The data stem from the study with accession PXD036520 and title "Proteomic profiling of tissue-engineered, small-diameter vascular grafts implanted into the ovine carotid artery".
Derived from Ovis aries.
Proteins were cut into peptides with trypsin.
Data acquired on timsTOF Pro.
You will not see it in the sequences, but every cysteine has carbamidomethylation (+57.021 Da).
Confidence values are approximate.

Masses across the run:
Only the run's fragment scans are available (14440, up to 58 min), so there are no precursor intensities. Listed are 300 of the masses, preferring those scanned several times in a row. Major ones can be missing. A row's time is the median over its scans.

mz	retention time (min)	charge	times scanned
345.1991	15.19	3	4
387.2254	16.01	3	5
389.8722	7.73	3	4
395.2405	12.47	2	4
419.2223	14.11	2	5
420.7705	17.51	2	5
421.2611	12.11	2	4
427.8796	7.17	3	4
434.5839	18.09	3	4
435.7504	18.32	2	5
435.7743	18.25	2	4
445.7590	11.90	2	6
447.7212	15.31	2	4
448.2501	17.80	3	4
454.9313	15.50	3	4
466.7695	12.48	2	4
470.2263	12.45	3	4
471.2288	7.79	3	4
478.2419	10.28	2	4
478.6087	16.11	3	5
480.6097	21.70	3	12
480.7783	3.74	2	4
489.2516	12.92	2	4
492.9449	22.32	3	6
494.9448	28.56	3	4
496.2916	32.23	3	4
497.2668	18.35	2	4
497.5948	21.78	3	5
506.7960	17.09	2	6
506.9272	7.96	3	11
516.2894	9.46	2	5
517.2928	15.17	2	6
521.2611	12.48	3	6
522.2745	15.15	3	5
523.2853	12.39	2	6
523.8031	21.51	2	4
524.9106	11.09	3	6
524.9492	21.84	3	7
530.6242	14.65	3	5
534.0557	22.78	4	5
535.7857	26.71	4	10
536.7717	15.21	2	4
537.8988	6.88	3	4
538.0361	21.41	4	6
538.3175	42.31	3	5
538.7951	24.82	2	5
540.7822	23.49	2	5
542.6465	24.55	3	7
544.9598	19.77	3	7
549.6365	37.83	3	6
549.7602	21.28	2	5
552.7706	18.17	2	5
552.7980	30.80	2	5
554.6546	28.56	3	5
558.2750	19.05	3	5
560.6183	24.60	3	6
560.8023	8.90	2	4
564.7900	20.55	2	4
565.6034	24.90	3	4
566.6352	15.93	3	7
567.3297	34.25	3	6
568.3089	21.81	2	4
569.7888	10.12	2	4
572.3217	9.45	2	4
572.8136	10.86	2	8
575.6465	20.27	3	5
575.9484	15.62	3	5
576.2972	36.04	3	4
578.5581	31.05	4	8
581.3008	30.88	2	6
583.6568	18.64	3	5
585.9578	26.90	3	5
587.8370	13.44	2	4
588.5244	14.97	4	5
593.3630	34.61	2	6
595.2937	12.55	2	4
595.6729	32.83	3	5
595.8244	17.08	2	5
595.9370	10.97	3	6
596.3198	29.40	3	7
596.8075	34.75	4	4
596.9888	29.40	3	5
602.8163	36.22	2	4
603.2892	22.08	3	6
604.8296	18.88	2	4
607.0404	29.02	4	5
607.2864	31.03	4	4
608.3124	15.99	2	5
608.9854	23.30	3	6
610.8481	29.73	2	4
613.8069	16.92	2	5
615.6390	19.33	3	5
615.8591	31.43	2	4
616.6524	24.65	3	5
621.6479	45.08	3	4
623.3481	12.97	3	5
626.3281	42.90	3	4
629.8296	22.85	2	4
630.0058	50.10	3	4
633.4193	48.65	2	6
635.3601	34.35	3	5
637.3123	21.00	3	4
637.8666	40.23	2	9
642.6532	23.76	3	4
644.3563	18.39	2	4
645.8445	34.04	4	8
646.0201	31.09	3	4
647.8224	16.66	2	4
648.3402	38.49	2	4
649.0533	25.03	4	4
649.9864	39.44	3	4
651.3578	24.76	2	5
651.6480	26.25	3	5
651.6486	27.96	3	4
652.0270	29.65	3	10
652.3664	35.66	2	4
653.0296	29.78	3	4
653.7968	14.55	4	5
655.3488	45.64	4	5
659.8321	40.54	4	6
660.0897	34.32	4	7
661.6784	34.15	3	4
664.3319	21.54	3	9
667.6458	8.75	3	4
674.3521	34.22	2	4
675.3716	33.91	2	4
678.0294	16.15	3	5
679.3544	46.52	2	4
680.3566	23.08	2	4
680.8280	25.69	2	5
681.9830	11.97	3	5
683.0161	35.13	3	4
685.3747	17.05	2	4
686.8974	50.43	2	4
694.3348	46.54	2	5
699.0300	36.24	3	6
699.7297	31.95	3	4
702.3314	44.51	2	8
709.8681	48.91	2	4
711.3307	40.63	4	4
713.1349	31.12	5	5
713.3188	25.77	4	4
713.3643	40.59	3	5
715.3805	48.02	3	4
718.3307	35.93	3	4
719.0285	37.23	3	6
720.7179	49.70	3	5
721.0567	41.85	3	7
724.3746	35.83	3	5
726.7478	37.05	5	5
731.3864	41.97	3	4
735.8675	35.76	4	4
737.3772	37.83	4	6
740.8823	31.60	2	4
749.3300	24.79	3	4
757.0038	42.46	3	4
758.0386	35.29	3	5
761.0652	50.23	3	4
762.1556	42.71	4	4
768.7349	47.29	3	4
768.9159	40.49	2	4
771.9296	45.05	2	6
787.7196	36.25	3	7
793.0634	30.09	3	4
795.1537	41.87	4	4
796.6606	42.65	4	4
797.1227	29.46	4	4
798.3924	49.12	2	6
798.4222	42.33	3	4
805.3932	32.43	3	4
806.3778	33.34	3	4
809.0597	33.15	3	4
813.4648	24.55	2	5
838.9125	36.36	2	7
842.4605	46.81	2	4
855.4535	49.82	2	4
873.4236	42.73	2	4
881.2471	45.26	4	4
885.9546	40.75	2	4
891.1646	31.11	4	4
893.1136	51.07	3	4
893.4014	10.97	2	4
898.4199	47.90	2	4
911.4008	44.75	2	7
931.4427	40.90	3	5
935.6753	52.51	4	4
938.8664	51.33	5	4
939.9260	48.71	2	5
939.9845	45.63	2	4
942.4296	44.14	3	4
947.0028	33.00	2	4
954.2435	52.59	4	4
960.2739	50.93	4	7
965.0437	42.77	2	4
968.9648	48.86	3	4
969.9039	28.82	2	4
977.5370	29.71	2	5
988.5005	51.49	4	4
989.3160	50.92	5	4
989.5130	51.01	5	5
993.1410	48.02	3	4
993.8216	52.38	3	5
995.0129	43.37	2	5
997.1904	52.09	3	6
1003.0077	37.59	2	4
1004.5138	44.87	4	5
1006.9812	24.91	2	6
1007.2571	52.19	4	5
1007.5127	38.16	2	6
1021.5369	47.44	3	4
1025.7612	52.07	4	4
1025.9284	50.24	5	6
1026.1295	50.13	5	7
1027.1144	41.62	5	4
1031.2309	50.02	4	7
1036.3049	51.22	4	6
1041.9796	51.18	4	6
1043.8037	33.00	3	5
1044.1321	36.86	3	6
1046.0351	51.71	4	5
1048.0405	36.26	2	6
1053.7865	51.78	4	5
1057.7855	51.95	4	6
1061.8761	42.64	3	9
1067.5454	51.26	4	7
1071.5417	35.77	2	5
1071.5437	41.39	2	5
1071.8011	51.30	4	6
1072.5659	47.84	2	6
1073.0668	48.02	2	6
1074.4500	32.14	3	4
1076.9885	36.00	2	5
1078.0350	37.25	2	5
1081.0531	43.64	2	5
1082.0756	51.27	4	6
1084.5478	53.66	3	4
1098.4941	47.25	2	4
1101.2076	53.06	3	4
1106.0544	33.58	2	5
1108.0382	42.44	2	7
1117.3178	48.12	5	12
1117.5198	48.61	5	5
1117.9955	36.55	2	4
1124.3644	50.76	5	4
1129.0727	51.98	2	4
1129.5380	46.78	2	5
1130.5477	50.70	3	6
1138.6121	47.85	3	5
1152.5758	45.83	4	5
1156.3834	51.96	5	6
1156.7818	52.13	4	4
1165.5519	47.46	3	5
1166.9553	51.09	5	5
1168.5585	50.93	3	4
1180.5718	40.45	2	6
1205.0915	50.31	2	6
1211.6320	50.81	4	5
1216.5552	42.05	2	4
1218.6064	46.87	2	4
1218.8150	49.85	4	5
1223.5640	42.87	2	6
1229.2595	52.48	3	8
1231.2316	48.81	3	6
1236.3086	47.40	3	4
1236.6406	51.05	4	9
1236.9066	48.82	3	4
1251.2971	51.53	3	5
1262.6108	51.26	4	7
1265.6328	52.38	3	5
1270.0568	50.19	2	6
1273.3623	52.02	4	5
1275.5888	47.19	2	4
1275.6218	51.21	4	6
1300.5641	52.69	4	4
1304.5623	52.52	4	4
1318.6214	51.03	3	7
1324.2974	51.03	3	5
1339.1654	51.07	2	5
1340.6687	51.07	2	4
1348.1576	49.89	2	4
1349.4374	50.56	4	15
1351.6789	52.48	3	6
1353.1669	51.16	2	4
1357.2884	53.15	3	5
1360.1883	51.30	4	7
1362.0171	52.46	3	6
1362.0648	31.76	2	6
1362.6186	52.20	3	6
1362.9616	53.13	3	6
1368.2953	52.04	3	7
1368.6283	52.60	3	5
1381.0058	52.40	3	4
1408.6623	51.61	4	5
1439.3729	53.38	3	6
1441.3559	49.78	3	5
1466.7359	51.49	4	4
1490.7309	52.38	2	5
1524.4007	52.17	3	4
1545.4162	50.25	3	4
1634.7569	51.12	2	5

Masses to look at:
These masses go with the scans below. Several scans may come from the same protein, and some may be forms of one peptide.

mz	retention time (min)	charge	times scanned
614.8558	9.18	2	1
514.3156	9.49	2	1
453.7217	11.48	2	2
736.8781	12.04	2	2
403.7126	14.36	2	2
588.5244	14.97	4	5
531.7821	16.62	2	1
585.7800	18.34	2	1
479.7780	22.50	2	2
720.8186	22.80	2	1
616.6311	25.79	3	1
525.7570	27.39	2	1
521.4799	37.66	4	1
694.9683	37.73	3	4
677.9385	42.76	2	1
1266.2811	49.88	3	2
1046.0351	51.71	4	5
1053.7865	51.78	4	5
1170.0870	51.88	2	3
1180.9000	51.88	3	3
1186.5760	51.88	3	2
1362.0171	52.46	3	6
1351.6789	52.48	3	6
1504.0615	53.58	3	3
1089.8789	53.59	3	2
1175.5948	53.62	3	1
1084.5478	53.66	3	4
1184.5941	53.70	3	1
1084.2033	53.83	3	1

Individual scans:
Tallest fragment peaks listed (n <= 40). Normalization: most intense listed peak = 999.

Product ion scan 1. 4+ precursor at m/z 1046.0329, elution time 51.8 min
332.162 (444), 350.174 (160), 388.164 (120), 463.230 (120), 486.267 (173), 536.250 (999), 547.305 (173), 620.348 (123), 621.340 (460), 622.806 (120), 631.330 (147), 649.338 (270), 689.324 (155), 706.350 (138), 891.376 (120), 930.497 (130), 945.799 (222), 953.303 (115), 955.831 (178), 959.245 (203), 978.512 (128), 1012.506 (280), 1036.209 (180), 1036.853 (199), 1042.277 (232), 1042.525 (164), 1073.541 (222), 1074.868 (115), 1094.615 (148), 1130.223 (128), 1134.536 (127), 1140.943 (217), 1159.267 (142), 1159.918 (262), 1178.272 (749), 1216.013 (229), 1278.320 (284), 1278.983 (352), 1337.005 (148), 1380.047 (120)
Peptide: YSVWIGGSILASLSTFQQMWISKPEYDEAGPSIVHRK
Estimated confidence: toss-up
Source protein: a variant or close relative of Actin, cytoplasmic 1 (ACTB, P60713), if the peptide is right
What each peak is: 536.25: b4, 1178.27: y32(3+), 621.34: a5, 332.16: b3-18, 649.34: b5, 1073.54: y28(3+), 547.31: y10(2+), 350.17: b3, 631.33: b5-18, 1159.27: y31(3+), 706.35: b6, 388.16: internal-QQM

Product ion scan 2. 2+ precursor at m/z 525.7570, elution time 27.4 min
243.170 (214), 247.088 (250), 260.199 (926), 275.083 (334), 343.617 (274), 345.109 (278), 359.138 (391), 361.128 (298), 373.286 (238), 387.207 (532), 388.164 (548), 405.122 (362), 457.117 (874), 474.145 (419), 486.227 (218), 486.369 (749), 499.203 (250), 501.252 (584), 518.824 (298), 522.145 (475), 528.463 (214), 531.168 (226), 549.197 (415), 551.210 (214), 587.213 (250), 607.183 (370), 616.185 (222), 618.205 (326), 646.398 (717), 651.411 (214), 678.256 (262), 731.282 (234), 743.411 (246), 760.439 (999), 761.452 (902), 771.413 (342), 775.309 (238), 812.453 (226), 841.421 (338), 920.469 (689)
Peptide: no confident match

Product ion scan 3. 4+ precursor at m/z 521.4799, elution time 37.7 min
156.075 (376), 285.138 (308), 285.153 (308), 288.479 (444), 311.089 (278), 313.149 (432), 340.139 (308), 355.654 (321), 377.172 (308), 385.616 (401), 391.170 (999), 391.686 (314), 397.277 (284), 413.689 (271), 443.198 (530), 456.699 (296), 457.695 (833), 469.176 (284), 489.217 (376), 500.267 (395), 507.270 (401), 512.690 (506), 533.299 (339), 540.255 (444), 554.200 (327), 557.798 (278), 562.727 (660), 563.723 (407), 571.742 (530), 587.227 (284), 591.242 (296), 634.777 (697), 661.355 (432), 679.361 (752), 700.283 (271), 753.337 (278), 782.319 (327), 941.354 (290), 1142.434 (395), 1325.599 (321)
Peptide: PSQMEHAMETMMFTFHK
Estimated confidence: very likely
Source protein: S100 calcium binding protein A10 (S100A10, A0AC11DDE5)
What each peak is: 391.17: b7(2+), 679.36: y5, 562.73: b10-18(2+), 571.74: b10(2+), 512.69: b9-17(2+), 313.15: b3, 661.36: y5-18, 355.65: b6(2+), 285.15: a3, 456.70: b8(2+)

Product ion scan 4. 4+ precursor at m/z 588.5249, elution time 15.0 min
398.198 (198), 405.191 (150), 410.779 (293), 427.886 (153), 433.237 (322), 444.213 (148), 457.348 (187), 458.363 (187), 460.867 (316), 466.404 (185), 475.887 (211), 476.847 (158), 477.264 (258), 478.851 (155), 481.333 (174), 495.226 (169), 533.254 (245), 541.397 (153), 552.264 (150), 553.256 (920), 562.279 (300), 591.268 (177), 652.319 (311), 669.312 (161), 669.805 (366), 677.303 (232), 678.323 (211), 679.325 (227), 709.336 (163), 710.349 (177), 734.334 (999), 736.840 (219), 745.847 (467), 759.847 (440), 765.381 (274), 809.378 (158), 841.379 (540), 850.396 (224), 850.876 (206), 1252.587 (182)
Peptide: HQGVMVGMGQKDSYVGDEAQSK
Estimated confidence: very likely
Source protein: Actin, cytoplasmic 1 (ACTB, P60713)
What each peak is: 734.33: y7, 553.26: b5, 841.38: y16-18(2+), 759.85: b14(2+), 669.81: b13-17(2+), 433.24: y4, 652.32: b6, 562.28: y5, 533.25: y10-18(2+), 677.30: y6, 850.40: y16(2+), 678.32: b13(2+), 709.34: b7, 669.31: b13-18(2+), 809.38: b15(2+), 405.19: b4-17

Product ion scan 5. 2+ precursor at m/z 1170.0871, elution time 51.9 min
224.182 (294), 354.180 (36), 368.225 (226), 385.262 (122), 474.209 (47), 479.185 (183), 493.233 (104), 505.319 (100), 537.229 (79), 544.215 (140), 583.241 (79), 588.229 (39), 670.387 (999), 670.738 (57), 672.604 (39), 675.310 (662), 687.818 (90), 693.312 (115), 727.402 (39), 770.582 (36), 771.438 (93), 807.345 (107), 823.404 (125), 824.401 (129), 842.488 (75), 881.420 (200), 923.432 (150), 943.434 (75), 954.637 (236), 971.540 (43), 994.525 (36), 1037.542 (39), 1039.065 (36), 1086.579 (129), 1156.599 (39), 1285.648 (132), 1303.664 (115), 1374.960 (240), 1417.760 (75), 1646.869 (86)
Peptide: (+43.01)-GAGSYTIMVLFADQATPTSPIR
Estimated confidence: long shot
Source protein: Filamin A (FLNA, A0AC11E040), if the peptide is right
What each peak is: 670.39: y6, 675.31: b7-18, 368.23: y3-17, 479.19: b5, 923.43: b9, 1285.65: y12-18, 385.26: y3, 693.31: b7, 1303.66: y12, 771.44: y7, 1646.87: y15, 842.49: y8, 1156.60: y11

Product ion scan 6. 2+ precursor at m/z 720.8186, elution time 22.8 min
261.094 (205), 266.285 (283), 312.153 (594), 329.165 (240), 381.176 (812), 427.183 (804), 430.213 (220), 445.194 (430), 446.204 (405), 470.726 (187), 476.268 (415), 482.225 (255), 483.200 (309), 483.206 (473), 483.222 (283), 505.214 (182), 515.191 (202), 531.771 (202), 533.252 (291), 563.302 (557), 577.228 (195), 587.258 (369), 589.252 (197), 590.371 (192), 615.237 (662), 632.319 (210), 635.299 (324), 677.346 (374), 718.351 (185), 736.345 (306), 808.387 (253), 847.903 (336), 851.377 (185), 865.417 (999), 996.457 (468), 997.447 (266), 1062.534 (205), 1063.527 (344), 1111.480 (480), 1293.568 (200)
Peptide: ESIDMGMNSSKIE
Estimated confidence: near certain
Source protein: Adrenodoxin (FDX1, P29330)
What each peak is: 865.42: y8, 427.18: b4-18, 615.24: b6-18, 312.15: b3-18, 563.30: y5, 1111.48: y10, 996.46: y9, 445.19: b4, 476.27: y4, 677.35: y6, 808.39: y7, 1293.57: b12

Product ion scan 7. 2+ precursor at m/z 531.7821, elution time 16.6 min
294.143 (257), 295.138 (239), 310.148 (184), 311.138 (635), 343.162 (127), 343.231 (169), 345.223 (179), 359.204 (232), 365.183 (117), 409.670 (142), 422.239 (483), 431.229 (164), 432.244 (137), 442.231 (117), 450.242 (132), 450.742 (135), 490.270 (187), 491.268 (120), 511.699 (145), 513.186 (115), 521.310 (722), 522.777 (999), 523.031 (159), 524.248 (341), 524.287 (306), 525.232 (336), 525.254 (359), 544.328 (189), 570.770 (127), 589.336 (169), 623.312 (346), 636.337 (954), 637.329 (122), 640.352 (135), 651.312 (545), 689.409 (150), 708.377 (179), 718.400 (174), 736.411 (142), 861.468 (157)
Peptide: QAQVDVKFQ
Estimated confidence: near certain
Source protein: Succinate-CoA ligase ADP-forming subunit beta (SUCLA2, A0AC11DKJ9)
What each peak is: 522.78: p-18(2+), 636.34: y5, 521.31: y4, 311.14: b3-17, 422.24: y3, 623.31: b6-18, 524.25: b5-18, 525.23: b5-17, 294.14: y2, 359.20: y6-18(2+), 310.15: b3-18, 450.74: b8-17(2+) M+1, 450.24: b8-17(2+), 343.16: internal-QVD, 442.23: internal-QVDV

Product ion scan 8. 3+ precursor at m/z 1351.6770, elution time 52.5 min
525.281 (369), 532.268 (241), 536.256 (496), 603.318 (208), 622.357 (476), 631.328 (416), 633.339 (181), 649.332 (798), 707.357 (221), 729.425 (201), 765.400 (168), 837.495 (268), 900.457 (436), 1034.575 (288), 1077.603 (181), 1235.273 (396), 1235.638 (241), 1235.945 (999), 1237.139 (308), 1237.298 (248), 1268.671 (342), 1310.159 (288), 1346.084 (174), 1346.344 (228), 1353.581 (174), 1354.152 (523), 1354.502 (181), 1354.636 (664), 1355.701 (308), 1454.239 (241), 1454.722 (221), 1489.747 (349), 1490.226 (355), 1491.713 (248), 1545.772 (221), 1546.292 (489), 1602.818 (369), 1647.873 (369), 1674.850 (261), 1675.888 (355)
Peptide: YSVWIGGSILASLSTFQQMWISKPEYDEAGPSIVHR
Estimated confidence: toss-up
Source protein: a variant or close relative of Actin, cytoplasmic 1 (ACTB, P60713), if the peptide is right
What each peak is: 649.33: b5, 1354.64: y12-18, 536.26: b4, 631.33: b5-18, 1310.16: y22(2+), 532.27: y10-17(2+), 1545.77: y27(2+)

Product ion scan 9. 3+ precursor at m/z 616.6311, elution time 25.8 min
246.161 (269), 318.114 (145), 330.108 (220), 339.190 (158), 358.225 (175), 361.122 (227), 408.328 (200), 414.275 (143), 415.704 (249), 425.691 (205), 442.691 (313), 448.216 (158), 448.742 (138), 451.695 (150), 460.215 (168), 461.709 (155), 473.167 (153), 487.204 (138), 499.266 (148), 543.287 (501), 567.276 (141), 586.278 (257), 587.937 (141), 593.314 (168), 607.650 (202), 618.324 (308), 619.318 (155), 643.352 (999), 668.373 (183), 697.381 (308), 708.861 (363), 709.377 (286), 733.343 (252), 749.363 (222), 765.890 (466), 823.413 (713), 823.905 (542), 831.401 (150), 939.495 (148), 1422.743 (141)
Peptide: AMDNMTVRVPDAVSDAR
Estimated confidence: near certain
Source protein: Adrenodoxin (FDX1, P29330)
What each peak is: 643.35: y12(2+), 823.41: y15(2+), 543.29: y10(2+), 765.89: y14(2+), 708.86: y13(2+), 618.32: y6, 246.16: y2, 733.34: y7, 415.70: y8(2+), 361.12: internal-MDN, 460.22: b8(2+), 448.22: y4, 451.70: b8-17(2+), 318.11: b3

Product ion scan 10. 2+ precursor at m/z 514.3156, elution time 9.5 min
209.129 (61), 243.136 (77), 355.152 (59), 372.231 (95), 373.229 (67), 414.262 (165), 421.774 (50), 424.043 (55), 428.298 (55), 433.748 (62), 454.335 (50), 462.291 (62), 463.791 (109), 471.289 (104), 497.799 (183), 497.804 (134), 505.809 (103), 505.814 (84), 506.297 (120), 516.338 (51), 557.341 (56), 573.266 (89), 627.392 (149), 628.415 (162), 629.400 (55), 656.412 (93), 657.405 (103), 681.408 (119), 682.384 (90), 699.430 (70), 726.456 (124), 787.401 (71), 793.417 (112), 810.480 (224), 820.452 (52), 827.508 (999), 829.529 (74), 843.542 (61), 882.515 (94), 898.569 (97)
Peptide: TVTVRVPQK
Estimated confidence: near certain
Source protein: Aldehyde dehydrogenase 2 family member (ALDH2, A0AC11D0X2)
What each peak is: 827.51: y7, 810.48: y7-17, 414.26: y7(2+), 628.42: a6, 627.39: y5, 726.46: y6, 463.79: y8(2+), 471.29: y4, 505.81: p-17(2+), 372.23: y3, 656.41: b6, 557.34: b5

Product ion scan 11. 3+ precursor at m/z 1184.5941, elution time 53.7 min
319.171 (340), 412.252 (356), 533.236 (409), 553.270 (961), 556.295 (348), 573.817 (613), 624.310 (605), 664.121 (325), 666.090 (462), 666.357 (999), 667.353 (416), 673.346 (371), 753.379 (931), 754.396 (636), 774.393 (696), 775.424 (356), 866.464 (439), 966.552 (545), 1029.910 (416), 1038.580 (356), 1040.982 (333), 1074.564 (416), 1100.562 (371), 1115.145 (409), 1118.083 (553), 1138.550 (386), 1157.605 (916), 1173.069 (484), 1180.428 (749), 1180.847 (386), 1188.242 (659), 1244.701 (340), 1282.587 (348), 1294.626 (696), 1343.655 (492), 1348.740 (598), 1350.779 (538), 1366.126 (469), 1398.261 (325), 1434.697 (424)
Peptide: (+43.01)-EKMTQIMFETFNVPAMYVAIQAVLSLYASGR
Estimated confidence: long shot
Source protein: a variant or close relative of Actin, cytoplasmic 1 (ACTB, P60713), if the peptide is right
What each peak is: 666.36: y6, 553.27: y5, 753.38: y7, 774.39: b6, 573.82: y11-18(2+), 1348.74: y13, 1343.66: b23(2+), 866.46: y8, 1434.70: b25-18(2+), 533.24: b4, 412.25: internal-VAIQ, 1282.59: b10, 319.17: y3

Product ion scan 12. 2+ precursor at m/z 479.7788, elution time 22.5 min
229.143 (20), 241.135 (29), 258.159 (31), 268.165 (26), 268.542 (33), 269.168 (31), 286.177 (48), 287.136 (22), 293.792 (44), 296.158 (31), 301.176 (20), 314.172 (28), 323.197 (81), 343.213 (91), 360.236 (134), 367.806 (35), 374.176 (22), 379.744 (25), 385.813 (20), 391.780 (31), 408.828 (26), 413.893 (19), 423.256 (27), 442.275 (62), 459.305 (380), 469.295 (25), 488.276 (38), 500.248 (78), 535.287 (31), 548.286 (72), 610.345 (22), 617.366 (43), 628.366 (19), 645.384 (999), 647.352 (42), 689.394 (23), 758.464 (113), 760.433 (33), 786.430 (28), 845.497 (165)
Peptide: (+42.01)-ASIWVGKR
Estimated confidence: near certain
Source protein: Annexin A3 (ANXA3, A0AC11B6B5)
What each peak is: 645.38: y5, 459.31: y4, 845.50: y7, 360.24: y3, 758.46: y6, 343.21: y3-17, 323.20: y5(2+), 500.25: b4, 442.28: y4-17, 286.18: a3, 296.16: b3-18, 314.17: b3, 423.26: y7(2+), 379.74: y6(2+), 628.37: y5-17

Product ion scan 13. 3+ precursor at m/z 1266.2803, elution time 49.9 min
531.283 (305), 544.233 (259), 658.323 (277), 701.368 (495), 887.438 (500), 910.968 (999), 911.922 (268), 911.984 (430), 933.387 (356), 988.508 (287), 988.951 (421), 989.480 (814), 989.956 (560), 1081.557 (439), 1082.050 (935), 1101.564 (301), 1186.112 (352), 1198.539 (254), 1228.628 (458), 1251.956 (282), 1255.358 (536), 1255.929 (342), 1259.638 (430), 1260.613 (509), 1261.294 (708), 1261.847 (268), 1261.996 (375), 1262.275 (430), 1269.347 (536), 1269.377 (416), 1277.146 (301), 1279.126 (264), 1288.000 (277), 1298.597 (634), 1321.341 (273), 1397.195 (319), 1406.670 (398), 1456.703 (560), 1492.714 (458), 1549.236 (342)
Peptide: QKDLGDGVYGFEYYPMIPGTYTVTITWGGQNIGR
Estimated confidence: toss-up
Source protein: Filamin A (FLNA, A0AC11E040), if the peptide is right
What each peak is: 910.97: y17(2+), 1082.05: y20(2+) M+1, 1260.61: p-17(3+), 887.44: y8, 701.37: y7, 1492.71: y26(2+), 1081.56: y20(2+), 988.95: b17(2+), 1101.56: y10, 988.51: y9

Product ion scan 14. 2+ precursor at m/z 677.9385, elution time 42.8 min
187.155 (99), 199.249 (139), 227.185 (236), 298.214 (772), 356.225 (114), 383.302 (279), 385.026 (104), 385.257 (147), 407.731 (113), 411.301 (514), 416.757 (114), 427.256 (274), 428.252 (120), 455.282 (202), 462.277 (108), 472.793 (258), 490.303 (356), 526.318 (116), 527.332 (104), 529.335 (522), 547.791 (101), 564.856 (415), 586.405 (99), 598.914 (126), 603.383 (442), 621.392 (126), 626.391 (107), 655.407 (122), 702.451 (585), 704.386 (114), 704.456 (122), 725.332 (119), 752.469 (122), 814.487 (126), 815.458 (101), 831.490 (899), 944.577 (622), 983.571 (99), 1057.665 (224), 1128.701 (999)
Peptide: LIALLEVLSQKK
Estimated confidence: near certain
Source protein: Filamin A (FLNA, A0AC11E040)
What each peak is: 1128.70: y10, 831.49: y7, 298.21: b3, 944.58: y8, 702.45: y6, 529.34: y9(2+), 411.30: b4, 603.38: y5, 564.86: y10(2+), 490.30: y4, 383.30: a4, 427.26: internal-ALLE, 472.79: y8(2+), 1057.67: y9, 385.26: y3-18, 621.39: y11(2+), 428.25: internal-VLSQ

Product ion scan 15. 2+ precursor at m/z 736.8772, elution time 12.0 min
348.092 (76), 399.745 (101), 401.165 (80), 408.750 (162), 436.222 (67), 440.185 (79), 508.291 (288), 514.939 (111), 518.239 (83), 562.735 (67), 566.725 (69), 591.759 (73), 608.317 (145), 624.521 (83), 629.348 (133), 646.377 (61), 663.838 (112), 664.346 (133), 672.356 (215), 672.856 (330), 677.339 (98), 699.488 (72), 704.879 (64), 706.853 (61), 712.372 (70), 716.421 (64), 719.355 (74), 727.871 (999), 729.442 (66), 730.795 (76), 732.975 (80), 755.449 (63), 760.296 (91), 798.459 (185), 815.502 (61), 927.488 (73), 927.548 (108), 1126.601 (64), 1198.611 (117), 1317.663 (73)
Peptide: not identified

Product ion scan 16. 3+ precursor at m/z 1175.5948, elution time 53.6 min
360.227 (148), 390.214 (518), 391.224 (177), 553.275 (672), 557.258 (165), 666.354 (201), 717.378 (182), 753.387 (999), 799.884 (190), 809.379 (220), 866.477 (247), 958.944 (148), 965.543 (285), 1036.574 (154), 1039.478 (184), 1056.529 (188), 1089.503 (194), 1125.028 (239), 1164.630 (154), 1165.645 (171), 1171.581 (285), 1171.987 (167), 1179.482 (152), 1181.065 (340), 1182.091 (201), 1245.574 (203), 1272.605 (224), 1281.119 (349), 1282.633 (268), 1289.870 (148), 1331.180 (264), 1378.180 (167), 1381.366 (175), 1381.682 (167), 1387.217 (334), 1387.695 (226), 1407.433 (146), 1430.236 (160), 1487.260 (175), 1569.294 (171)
Peptide: EKMTQIM(+15.99)FETFNVPAMYVAIQAVLSLYASGR
Estimated confidence: toss-up
Next best: EKMTQIMFETFNVPAM(+15.99)YVAIQAVLSLYASGR - long shot; EKM(+15.99)TQIMFETFNVPAMYVAIQAVLSLYASGR - long shot
The doubt is over which residue is modified.
Source protein: a variant or close relative of Actin, cytoplasmic 1 (ACTB, P60713)
What each peak is (top candidate): 753.39: y7, 553.28: y5, 390.21: y4, 1181.07: b20(2+), 965.54: y9, 866.48: y8, 666.35: y6, 1039.48: b17(2+), 1378.18: b24-17(2+), 1430.24: b25(2+), 1036.57: y10, 1164.63: y11

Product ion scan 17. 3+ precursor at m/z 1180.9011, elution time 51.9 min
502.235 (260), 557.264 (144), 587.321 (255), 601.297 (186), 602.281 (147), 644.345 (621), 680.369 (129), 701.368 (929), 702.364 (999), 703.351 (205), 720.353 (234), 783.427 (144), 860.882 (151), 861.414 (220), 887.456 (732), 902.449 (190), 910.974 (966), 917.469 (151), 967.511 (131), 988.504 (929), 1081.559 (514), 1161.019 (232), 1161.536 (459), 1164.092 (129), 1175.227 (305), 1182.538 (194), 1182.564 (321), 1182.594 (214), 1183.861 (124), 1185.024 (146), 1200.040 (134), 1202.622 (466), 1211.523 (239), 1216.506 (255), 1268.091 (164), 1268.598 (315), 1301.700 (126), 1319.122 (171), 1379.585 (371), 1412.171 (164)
Peptide: DLGDGVYGFEYYPMIPGTYTVTITWGGQNIGR
Estimated confidence: very likely
Source protein: Filamin A (FLNA, A0AC11E040)
What each peak is: 910.97: y17(2+), 701.37: y7, 988.50: y9, 887.46: y8, 644.35: y6, 1081.56: y20(2+), 1202.62: y11, 1379.59: b12, 1175.23: p-17(3+), 587.32: y5, 1216.51: b11, 902.45: y17-17(2+), 557.26: b6, 967.51: y18(2+), 1301.70: y12

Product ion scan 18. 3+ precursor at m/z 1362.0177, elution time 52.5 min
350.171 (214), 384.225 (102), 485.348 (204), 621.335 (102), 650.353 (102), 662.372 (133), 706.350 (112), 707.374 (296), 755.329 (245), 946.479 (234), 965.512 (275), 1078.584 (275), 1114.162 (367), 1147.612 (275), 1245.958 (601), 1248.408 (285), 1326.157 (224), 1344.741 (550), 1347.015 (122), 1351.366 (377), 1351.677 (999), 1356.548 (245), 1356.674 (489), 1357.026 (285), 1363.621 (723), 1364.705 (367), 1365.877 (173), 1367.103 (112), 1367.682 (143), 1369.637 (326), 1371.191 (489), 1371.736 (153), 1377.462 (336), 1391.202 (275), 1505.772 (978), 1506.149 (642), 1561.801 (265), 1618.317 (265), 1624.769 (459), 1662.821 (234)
Peptide: YSVWIGGSILASLSTFQQMWISKQEYDEAGPSIVHR
Estimated confidence: toss-up
Source protein: a variant or close relative of Actin, cytoplasmic 1 (ACTB, P60713), if the peptide is right
What each peak is: 1356.67: b24(2+), 1624.77: b28(2+), 965.51: y9, 1147.61: b11, 350.17: b3, 706.35: b6

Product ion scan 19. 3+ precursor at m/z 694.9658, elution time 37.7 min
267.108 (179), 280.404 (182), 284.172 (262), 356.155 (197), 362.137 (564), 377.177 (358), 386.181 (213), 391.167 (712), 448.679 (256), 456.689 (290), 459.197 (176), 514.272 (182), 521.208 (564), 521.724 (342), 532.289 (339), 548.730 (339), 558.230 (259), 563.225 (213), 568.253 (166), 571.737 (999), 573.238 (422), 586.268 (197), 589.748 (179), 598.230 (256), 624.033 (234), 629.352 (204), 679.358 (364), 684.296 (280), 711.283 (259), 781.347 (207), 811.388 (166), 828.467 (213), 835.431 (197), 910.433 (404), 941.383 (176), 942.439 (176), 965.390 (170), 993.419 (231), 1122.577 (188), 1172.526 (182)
The same neutral mass as scan 3, at another charge and at about the same time. Recurring here: scan 3's b7(2+), b8(2+), b10(2+) and y5.
Peptide: PSQMEHAMETMMFTFHK
Estimated confidence: near certain
Source protein: S100 calcium binding protein A10 (S100A10, A0AC11DDE5)
What each peak is: 571.74: b10(2+), 391.17: b7(2+), 362.14: internal-MET, 521.21: b9(2+), 573.24: b5, 679.36: y5, 532.29: y4, 456.69: b8(2+), 284.17: y2, 993.42: y16(2+), 386.18: internal-TFH, 563.23: b10-17(2+), 586.27: y9(2+), 514.27: y4-18, 267.11: internal-EH, 941.38: y15-17(2+)

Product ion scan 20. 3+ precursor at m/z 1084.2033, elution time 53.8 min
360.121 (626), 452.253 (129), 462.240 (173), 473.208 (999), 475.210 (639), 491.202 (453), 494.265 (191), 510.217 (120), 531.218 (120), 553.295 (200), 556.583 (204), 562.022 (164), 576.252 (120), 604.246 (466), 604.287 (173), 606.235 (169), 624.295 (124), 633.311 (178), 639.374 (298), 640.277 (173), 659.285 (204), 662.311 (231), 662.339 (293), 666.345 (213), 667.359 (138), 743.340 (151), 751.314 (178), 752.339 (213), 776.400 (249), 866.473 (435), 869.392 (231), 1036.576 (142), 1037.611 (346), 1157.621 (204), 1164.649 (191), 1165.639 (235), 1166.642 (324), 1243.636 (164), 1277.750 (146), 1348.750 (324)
Peptide: M(+15.99)TQ(-17.03)IMFETFNVPAMYVAIQAVLSLYASGR
Estimated confidence: toss-up
Source protein: a variant or close relative of Actin, cytoplasmic 1 (ACTB, P60713), if the peptide is right
What each peak is: 473.21: b4, 360.12: b3, 604.25: b5, 866.47: y8, 1348.75: y13, 639.37: y12(2+), 666.35: y6, 1164.65: y11, 751.31: b6, 1036.58: y10, 576.25: a5

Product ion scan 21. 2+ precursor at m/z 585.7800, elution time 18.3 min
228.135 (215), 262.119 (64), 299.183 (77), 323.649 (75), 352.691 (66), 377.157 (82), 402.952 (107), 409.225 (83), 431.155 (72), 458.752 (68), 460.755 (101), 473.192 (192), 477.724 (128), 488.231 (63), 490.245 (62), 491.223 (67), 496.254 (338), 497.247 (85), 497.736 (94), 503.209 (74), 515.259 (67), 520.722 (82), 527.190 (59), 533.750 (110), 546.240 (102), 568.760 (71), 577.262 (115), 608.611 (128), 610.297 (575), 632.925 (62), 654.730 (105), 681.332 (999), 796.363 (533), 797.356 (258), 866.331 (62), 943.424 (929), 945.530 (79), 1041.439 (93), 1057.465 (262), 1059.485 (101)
Peptide: INFDANSAYR
Estimated confidence: near certain
Source protein: Succinate-CoA ligase ADP-forming subunit beta (SUCLA2, A0AC11DKJ9)
What each peak is: 681.33: y6, 943.42: y8, 610.30: y5, 796.36: y7, 496.25: y4, 1057.47: y9, 228.14: b2, 577.26: p-17(2+), 409.23: y3, 520.72: y9-17(2+), 262.12: internal-NF

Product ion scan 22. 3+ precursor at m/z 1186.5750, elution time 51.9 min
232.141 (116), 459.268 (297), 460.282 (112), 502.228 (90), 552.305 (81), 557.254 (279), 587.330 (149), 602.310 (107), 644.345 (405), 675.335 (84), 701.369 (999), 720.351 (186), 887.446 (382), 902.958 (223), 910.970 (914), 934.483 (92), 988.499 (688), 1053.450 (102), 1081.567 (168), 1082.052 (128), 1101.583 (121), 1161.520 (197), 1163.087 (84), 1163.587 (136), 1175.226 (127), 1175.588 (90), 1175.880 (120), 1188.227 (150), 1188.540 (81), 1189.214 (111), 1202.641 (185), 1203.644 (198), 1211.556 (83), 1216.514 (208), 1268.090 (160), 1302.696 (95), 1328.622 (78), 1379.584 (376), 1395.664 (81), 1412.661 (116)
Peptide: DLGDGVYGFEYYPM(+15.99)IPGTYTVTITWGGQNIGR as its M+1 isotope
Estimated confidence: likely
Next best: DLGDGVYGFEYYP(+15.99)MIPGTYTVTITWGGQNIGR as its M+1 isotope - long shot
The doubt is over which residue is modified.
Source protein: Filamin A (FLNA, A0AC11E040)
What each peak is (top candidate): 701.37: y7, 910.97: y17(2+), 988.50: y9, 644.35: y6, 887.45: y8, 1379.58: b12, 459.27: y4, 557.25: b6, 1216.51: b11, 1203.64: y11 M+1, 1202.64: y11, 587.33: y5, 1101.58: y10, 232.14: y2, 1053.45: b10

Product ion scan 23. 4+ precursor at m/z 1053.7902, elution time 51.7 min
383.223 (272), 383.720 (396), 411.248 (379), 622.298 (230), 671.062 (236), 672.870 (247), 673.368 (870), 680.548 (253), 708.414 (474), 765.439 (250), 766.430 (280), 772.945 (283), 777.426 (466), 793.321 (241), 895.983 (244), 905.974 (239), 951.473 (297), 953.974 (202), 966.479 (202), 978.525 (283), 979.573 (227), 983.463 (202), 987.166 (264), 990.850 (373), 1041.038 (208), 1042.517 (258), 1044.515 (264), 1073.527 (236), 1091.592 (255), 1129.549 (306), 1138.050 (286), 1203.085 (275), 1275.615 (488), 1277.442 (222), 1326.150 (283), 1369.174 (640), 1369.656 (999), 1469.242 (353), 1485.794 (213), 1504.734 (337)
Peptide: KYSVWIGGSILASLSTFQQMWISKQEYDEAGPSIVHR
Estimated confidence: very likely
Source protein: a variant or close relative of Actin, cytoplasmic 1 (ACTB, P60713)
What each peak is: 673.37: b13-17(2+), 1369.17: y23(2+), 708.41: y6, 777.43: b6, 411.25: y3, 1469.24: y25(2+), 1504.73: y26(2+), 383.22: y7(2+), 1091.59: b10, 765.44: y7, 672.87: b13-18(2+), 1073.53: y18(2+), 622.30: y11(2+)

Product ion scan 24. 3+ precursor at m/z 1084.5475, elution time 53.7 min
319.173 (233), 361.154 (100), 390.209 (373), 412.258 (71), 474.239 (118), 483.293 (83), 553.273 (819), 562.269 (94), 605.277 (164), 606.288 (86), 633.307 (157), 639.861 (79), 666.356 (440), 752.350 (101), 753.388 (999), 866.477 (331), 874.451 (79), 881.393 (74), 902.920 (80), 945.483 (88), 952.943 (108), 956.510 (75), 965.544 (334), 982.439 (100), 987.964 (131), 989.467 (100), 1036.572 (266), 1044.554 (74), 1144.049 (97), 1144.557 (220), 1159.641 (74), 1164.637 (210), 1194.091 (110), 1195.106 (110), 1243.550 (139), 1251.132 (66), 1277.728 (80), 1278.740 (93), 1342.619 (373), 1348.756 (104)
Peptide: MTQIMFETFNVPAMYVAIQAVLSLYASGR
Estimated confidence: near certain
Source protein: a variant or close relative of Actin, cytoplasmic 1 (ACTB, P60713)
What each peak is: 753.39: y7, 553.27: y5, 666.36: y6, 390.21: y4, 1342.62: b11, 965.54: y9, 866.48: y8, 1036.57: y10, 319.17: y3, 1164.64: y11, 605.28: b5, 633.31: internal-PAMYVA, 1243.55: b10, 474.24: b4, 1348.76: y13, 752.35: b6, 361.15: b3, 982.44: b8, 562.27: internal-PAMYV, 1278.74: y12 M+1, 1277.73: y12, 881.39: b7, 412.26: internal-VAIQ

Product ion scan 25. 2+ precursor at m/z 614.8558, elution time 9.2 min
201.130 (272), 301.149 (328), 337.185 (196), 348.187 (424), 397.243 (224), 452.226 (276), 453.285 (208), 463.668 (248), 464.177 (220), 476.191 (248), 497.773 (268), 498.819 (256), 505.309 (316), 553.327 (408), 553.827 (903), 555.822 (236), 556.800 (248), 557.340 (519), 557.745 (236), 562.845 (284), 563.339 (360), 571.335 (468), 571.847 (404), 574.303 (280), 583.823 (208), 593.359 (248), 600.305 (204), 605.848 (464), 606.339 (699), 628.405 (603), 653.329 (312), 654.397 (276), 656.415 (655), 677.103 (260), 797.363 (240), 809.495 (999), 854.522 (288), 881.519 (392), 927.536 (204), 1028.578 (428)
Against scan 10, this peptide measures about 201.08 Da heavier. Recurring here: that scan's b5. Shifted by that mass: scan 10's y6 to 927.54 (y8 here), y7 to 1028.58 (y9 here).
Peptide: TVTVRVPQKNS
Estimated confidence: near certain
Source protein: Aldehyde dehydrogenase 2 family member (ALDH2, A0AC11D0X2)
What each peak is: 606.34: p-17(2+), 557.34: b5, 605.85: p-18(2+), 1028.58: y9, 348.19: y3, 553.33: b10-18(2+), 881.52: b8, 505.31: b9(2+), 453.29: internal-VPQK, 927.54: y8

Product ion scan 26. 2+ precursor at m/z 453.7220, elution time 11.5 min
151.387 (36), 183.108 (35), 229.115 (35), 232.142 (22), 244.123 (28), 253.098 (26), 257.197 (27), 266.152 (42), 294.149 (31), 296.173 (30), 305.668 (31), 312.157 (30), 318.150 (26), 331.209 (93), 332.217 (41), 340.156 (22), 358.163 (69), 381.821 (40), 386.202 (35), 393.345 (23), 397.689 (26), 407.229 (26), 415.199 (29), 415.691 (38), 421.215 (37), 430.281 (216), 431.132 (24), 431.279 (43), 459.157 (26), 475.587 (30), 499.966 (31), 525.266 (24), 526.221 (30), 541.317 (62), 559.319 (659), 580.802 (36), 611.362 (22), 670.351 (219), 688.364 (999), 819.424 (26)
Peptide: SMEEVVGR
Estimated confidence: near certain
Source protein: Aldehyde dehydrogenase 2 family member (ALDH2, A0AC11D0X2)
What each peak is: 688.36: y6, 559.32: y5, 670.35: y6-18, 430.28: y4, 331.21: y3, 358.16: internal-EEV, 541.32: y5-18, 459.16: b4-18, 232.14: y2

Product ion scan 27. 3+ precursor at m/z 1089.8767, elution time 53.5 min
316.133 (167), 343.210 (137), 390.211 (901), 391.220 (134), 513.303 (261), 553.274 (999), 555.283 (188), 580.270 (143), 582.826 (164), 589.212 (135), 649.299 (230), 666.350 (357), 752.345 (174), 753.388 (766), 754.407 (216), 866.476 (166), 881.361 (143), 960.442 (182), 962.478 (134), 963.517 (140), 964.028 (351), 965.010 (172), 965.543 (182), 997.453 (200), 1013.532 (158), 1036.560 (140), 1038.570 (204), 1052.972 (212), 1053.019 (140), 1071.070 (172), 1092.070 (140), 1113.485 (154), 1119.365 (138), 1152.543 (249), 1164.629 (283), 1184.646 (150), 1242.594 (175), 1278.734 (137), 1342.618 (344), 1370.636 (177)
Against scan 24, the neutral mass is about 15.99 Da heavier. Recurring here: that scan's y4, y5, y6, y7, y8, y9, y10 and y11.
Peptide: MTQIMFETFNVPAM(+15.99)YVAIQAVLSLYASGR
Estimated confidence: very likely
Source protein: a variant or close relative of Actin, cytoplasmic 1 (ACTB, P60713)
What each peak is: 553.27: y5, 390.21: y4, 753.39: y7, 666.35: y6, 1342.62: b11, 1164.63: y11, 649.30: internal-PAM(+15.99)YVA, 965.54: y9, 752.35: b6, 316.13: internal-PAM(+15.99), 866.48: y8, 582.83: y11(2+), 963.52: y18(2+), 1036.56: y10

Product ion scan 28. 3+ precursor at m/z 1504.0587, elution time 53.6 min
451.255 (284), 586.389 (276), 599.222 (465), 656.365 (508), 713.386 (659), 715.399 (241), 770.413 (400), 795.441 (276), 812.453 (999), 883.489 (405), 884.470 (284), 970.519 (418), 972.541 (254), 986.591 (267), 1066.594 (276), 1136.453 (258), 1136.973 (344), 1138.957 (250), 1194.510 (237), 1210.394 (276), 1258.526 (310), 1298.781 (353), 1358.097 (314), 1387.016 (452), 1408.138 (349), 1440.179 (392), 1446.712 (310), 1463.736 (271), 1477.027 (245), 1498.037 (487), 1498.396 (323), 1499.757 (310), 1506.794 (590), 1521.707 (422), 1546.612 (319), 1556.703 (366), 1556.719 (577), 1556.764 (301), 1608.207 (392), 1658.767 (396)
Peptide: none found

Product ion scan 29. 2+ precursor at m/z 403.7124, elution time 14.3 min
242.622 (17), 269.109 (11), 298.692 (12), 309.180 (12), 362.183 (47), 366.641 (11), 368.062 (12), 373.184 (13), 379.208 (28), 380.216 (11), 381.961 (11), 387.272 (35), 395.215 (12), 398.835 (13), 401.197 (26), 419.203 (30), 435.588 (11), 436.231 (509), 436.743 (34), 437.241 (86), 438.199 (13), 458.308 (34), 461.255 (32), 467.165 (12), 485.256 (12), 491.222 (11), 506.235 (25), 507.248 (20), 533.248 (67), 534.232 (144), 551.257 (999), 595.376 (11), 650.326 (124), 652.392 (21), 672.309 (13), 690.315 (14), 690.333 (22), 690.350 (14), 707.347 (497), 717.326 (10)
Peptide: no reliable match

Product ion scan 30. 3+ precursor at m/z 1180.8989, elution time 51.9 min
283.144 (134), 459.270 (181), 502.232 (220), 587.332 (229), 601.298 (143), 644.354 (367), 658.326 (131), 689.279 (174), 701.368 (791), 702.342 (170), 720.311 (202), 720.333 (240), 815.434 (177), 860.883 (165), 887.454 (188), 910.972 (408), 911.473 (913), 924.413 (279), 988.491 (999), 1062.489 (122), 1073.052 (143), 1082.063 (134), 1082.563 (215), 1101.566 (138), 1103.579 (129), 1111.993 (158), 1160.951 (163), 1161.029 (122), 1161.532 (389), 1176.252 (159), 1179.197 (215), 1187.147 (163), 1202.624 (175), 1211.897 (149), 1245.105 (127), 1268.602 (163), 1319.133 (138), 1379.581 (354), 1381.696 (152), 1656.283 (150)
Same precursor as scan 17 and at about the same time. Shared peaks include scan 17's b12, y5, y6, y7, y8, y9, y11 and y17(2+).
Peptide: DLGDGVYGFEYYPMIPGTYTVTITWGGQNIGR
Estimated confidence: very likely
Source protein: Filamin A (FLNA, A0AC11E040)
What each peak is: 988.49: y9, 701.37: y7, 910.97: y17(2+), 644.35: y6, 1379.58: b12, 924.41: b9, 587.33: y5, 720.31: b7, 887.45: y8, 459.27: y4, 1202.62: y11, 1073.05: y20-17(2+), 1101.57: y10

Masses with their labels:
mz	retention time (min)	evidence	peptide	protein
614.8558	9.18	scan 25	TVTVRVPQKNS	ALDH2
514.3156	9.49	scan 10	TVTVRVPQK	ALDH2
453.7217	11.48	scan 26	SMEEVVGR	ALDH2
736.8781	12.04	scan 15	not assigned	-
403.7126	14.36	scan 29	not assigned	-
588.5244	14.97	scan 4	HQGVMVGMGQKDSYVGDEAQSK	ACTB
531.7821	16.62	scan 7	QAQVDVKFQ	SUCLA2
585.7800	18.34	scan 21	INFDANSAYR	SUCLA2
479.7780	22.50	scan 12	(+42.01)-ASIWVGKR	ANXA3
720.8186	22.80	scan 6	ESIDMGMNSSKIE	FDX1
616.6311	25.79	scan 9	AMDNMTVRVPDAVSDAR	FDX1
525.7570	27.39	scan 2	not assigned	-
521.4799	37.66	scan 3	PSQMEHAMETMMFTFHK	S100A10
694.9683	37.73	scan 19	PSQMEHAMETMMFTFHK	S100A10
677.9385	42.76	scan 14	LIALLEVLSQKK	FLNA
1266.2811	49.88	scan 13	QKDLGDGVYGFEYYPMIPGTYTVTITWGGQNIGR (uncertain)	FLNA, if the peptide is right
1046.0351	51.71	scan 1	YSVWIGGSILASLSTFQQMWISKPEYDEAGPSIVHRK (uncertain)	a variant or close relative of ACTB, if the peptide is right
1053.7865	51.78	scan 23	KYSVWIGGSILASLSTFQQMWISKQEYDEAGPSIVHR	a variant or close relative of ACTB
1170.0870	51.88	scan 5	(+43.01)-GAGSYTIMVLFADQATPTSPIR (only a guess)	FLNA, if the peptide is right
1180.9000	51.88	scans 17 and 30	DLGDGVYGFEYYPMIPGTYTVTITWGGQNIGR	FLNA
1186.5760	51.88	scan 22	DLGDGVYGFEYYPM(+15.99)IPGTYTVTITWGGQNIGR as its M+1 isotope (site uncertain)	FLNA
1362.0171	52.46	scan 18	YSVWIGGSILASLSTFQQMWISKQEYDEAGPSIVHR (uncertain)	a variant or close relative of ACTB, if the peptide is right
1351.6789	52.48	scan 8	YSVWIGGSILASLSTFQQMWISKPEYDEAGPSIVHR (uncertain)	a variant or close relative of ACTB, if the peptide is right
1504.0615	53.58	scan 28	not assigned	-
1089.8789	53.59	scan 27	MTQIMFETFNVPAM(+15.99)YVAIQAVLSLYASGR	a variant or close relative of ACTB
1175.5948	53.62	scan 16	EKMTQIM(+15.99)FETFNVPAMYVAIQAVLSLYASGR (site uncertain)	a variant or close relative of ACTB
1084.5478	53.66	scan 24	MTQIMFETFNVPAMYVAIQAVLSLYASGR	a variant or close relative of ACTB
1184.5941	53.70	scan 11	(+43.01)-EKMTQIMFETFNVPAMYVAIQAVLSLYASGR (only a guess)	a variant or close relative of ACTB, if the peptide is right
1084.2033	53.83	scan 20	M(+15.99)TQ(-17.03)IMFETFNVPAMYVAIQAVLSLYASGR (only a guess)	a variant or close relative of ACTB, if the peptide is right

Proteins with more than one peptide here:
- Scans 4, 16, 23, 24 and 27: 4 peptides of Actin, cytoplasmic 1 (ACTB, P60713) or of its close relatives. Scans 1, 8, 11, 18 and 20 may belong here too.
- Scans 6 and 9: 2 peptides of Adrenodoxin (FDX1, P29330). These scans cover residues 99-128 of its 128 residues.
- Scans 7 and 21: 2 peptides of Succinate-CoA ligase ADP-forming subunit beta (SUCLA2, A0AC11DKJ9). These scans cover residues 281-290 and 458-466 of its 469 residues.
- Scans 10, 25 and 26: 3 peptides of Aldehyde dehydrogenase 2 family member (ALDH2, A0AC11D0X2). These scans cover residues 558-565 and 636-646 of its 646 residues.
- Scans 14, 17, 22 and 30: 2 peptides of Filamin A (FLNA, A0AC11E040). These scans cover residues 137-148 and 592-623 of its 2707 residues. Scans 5 and 13 may belong here too.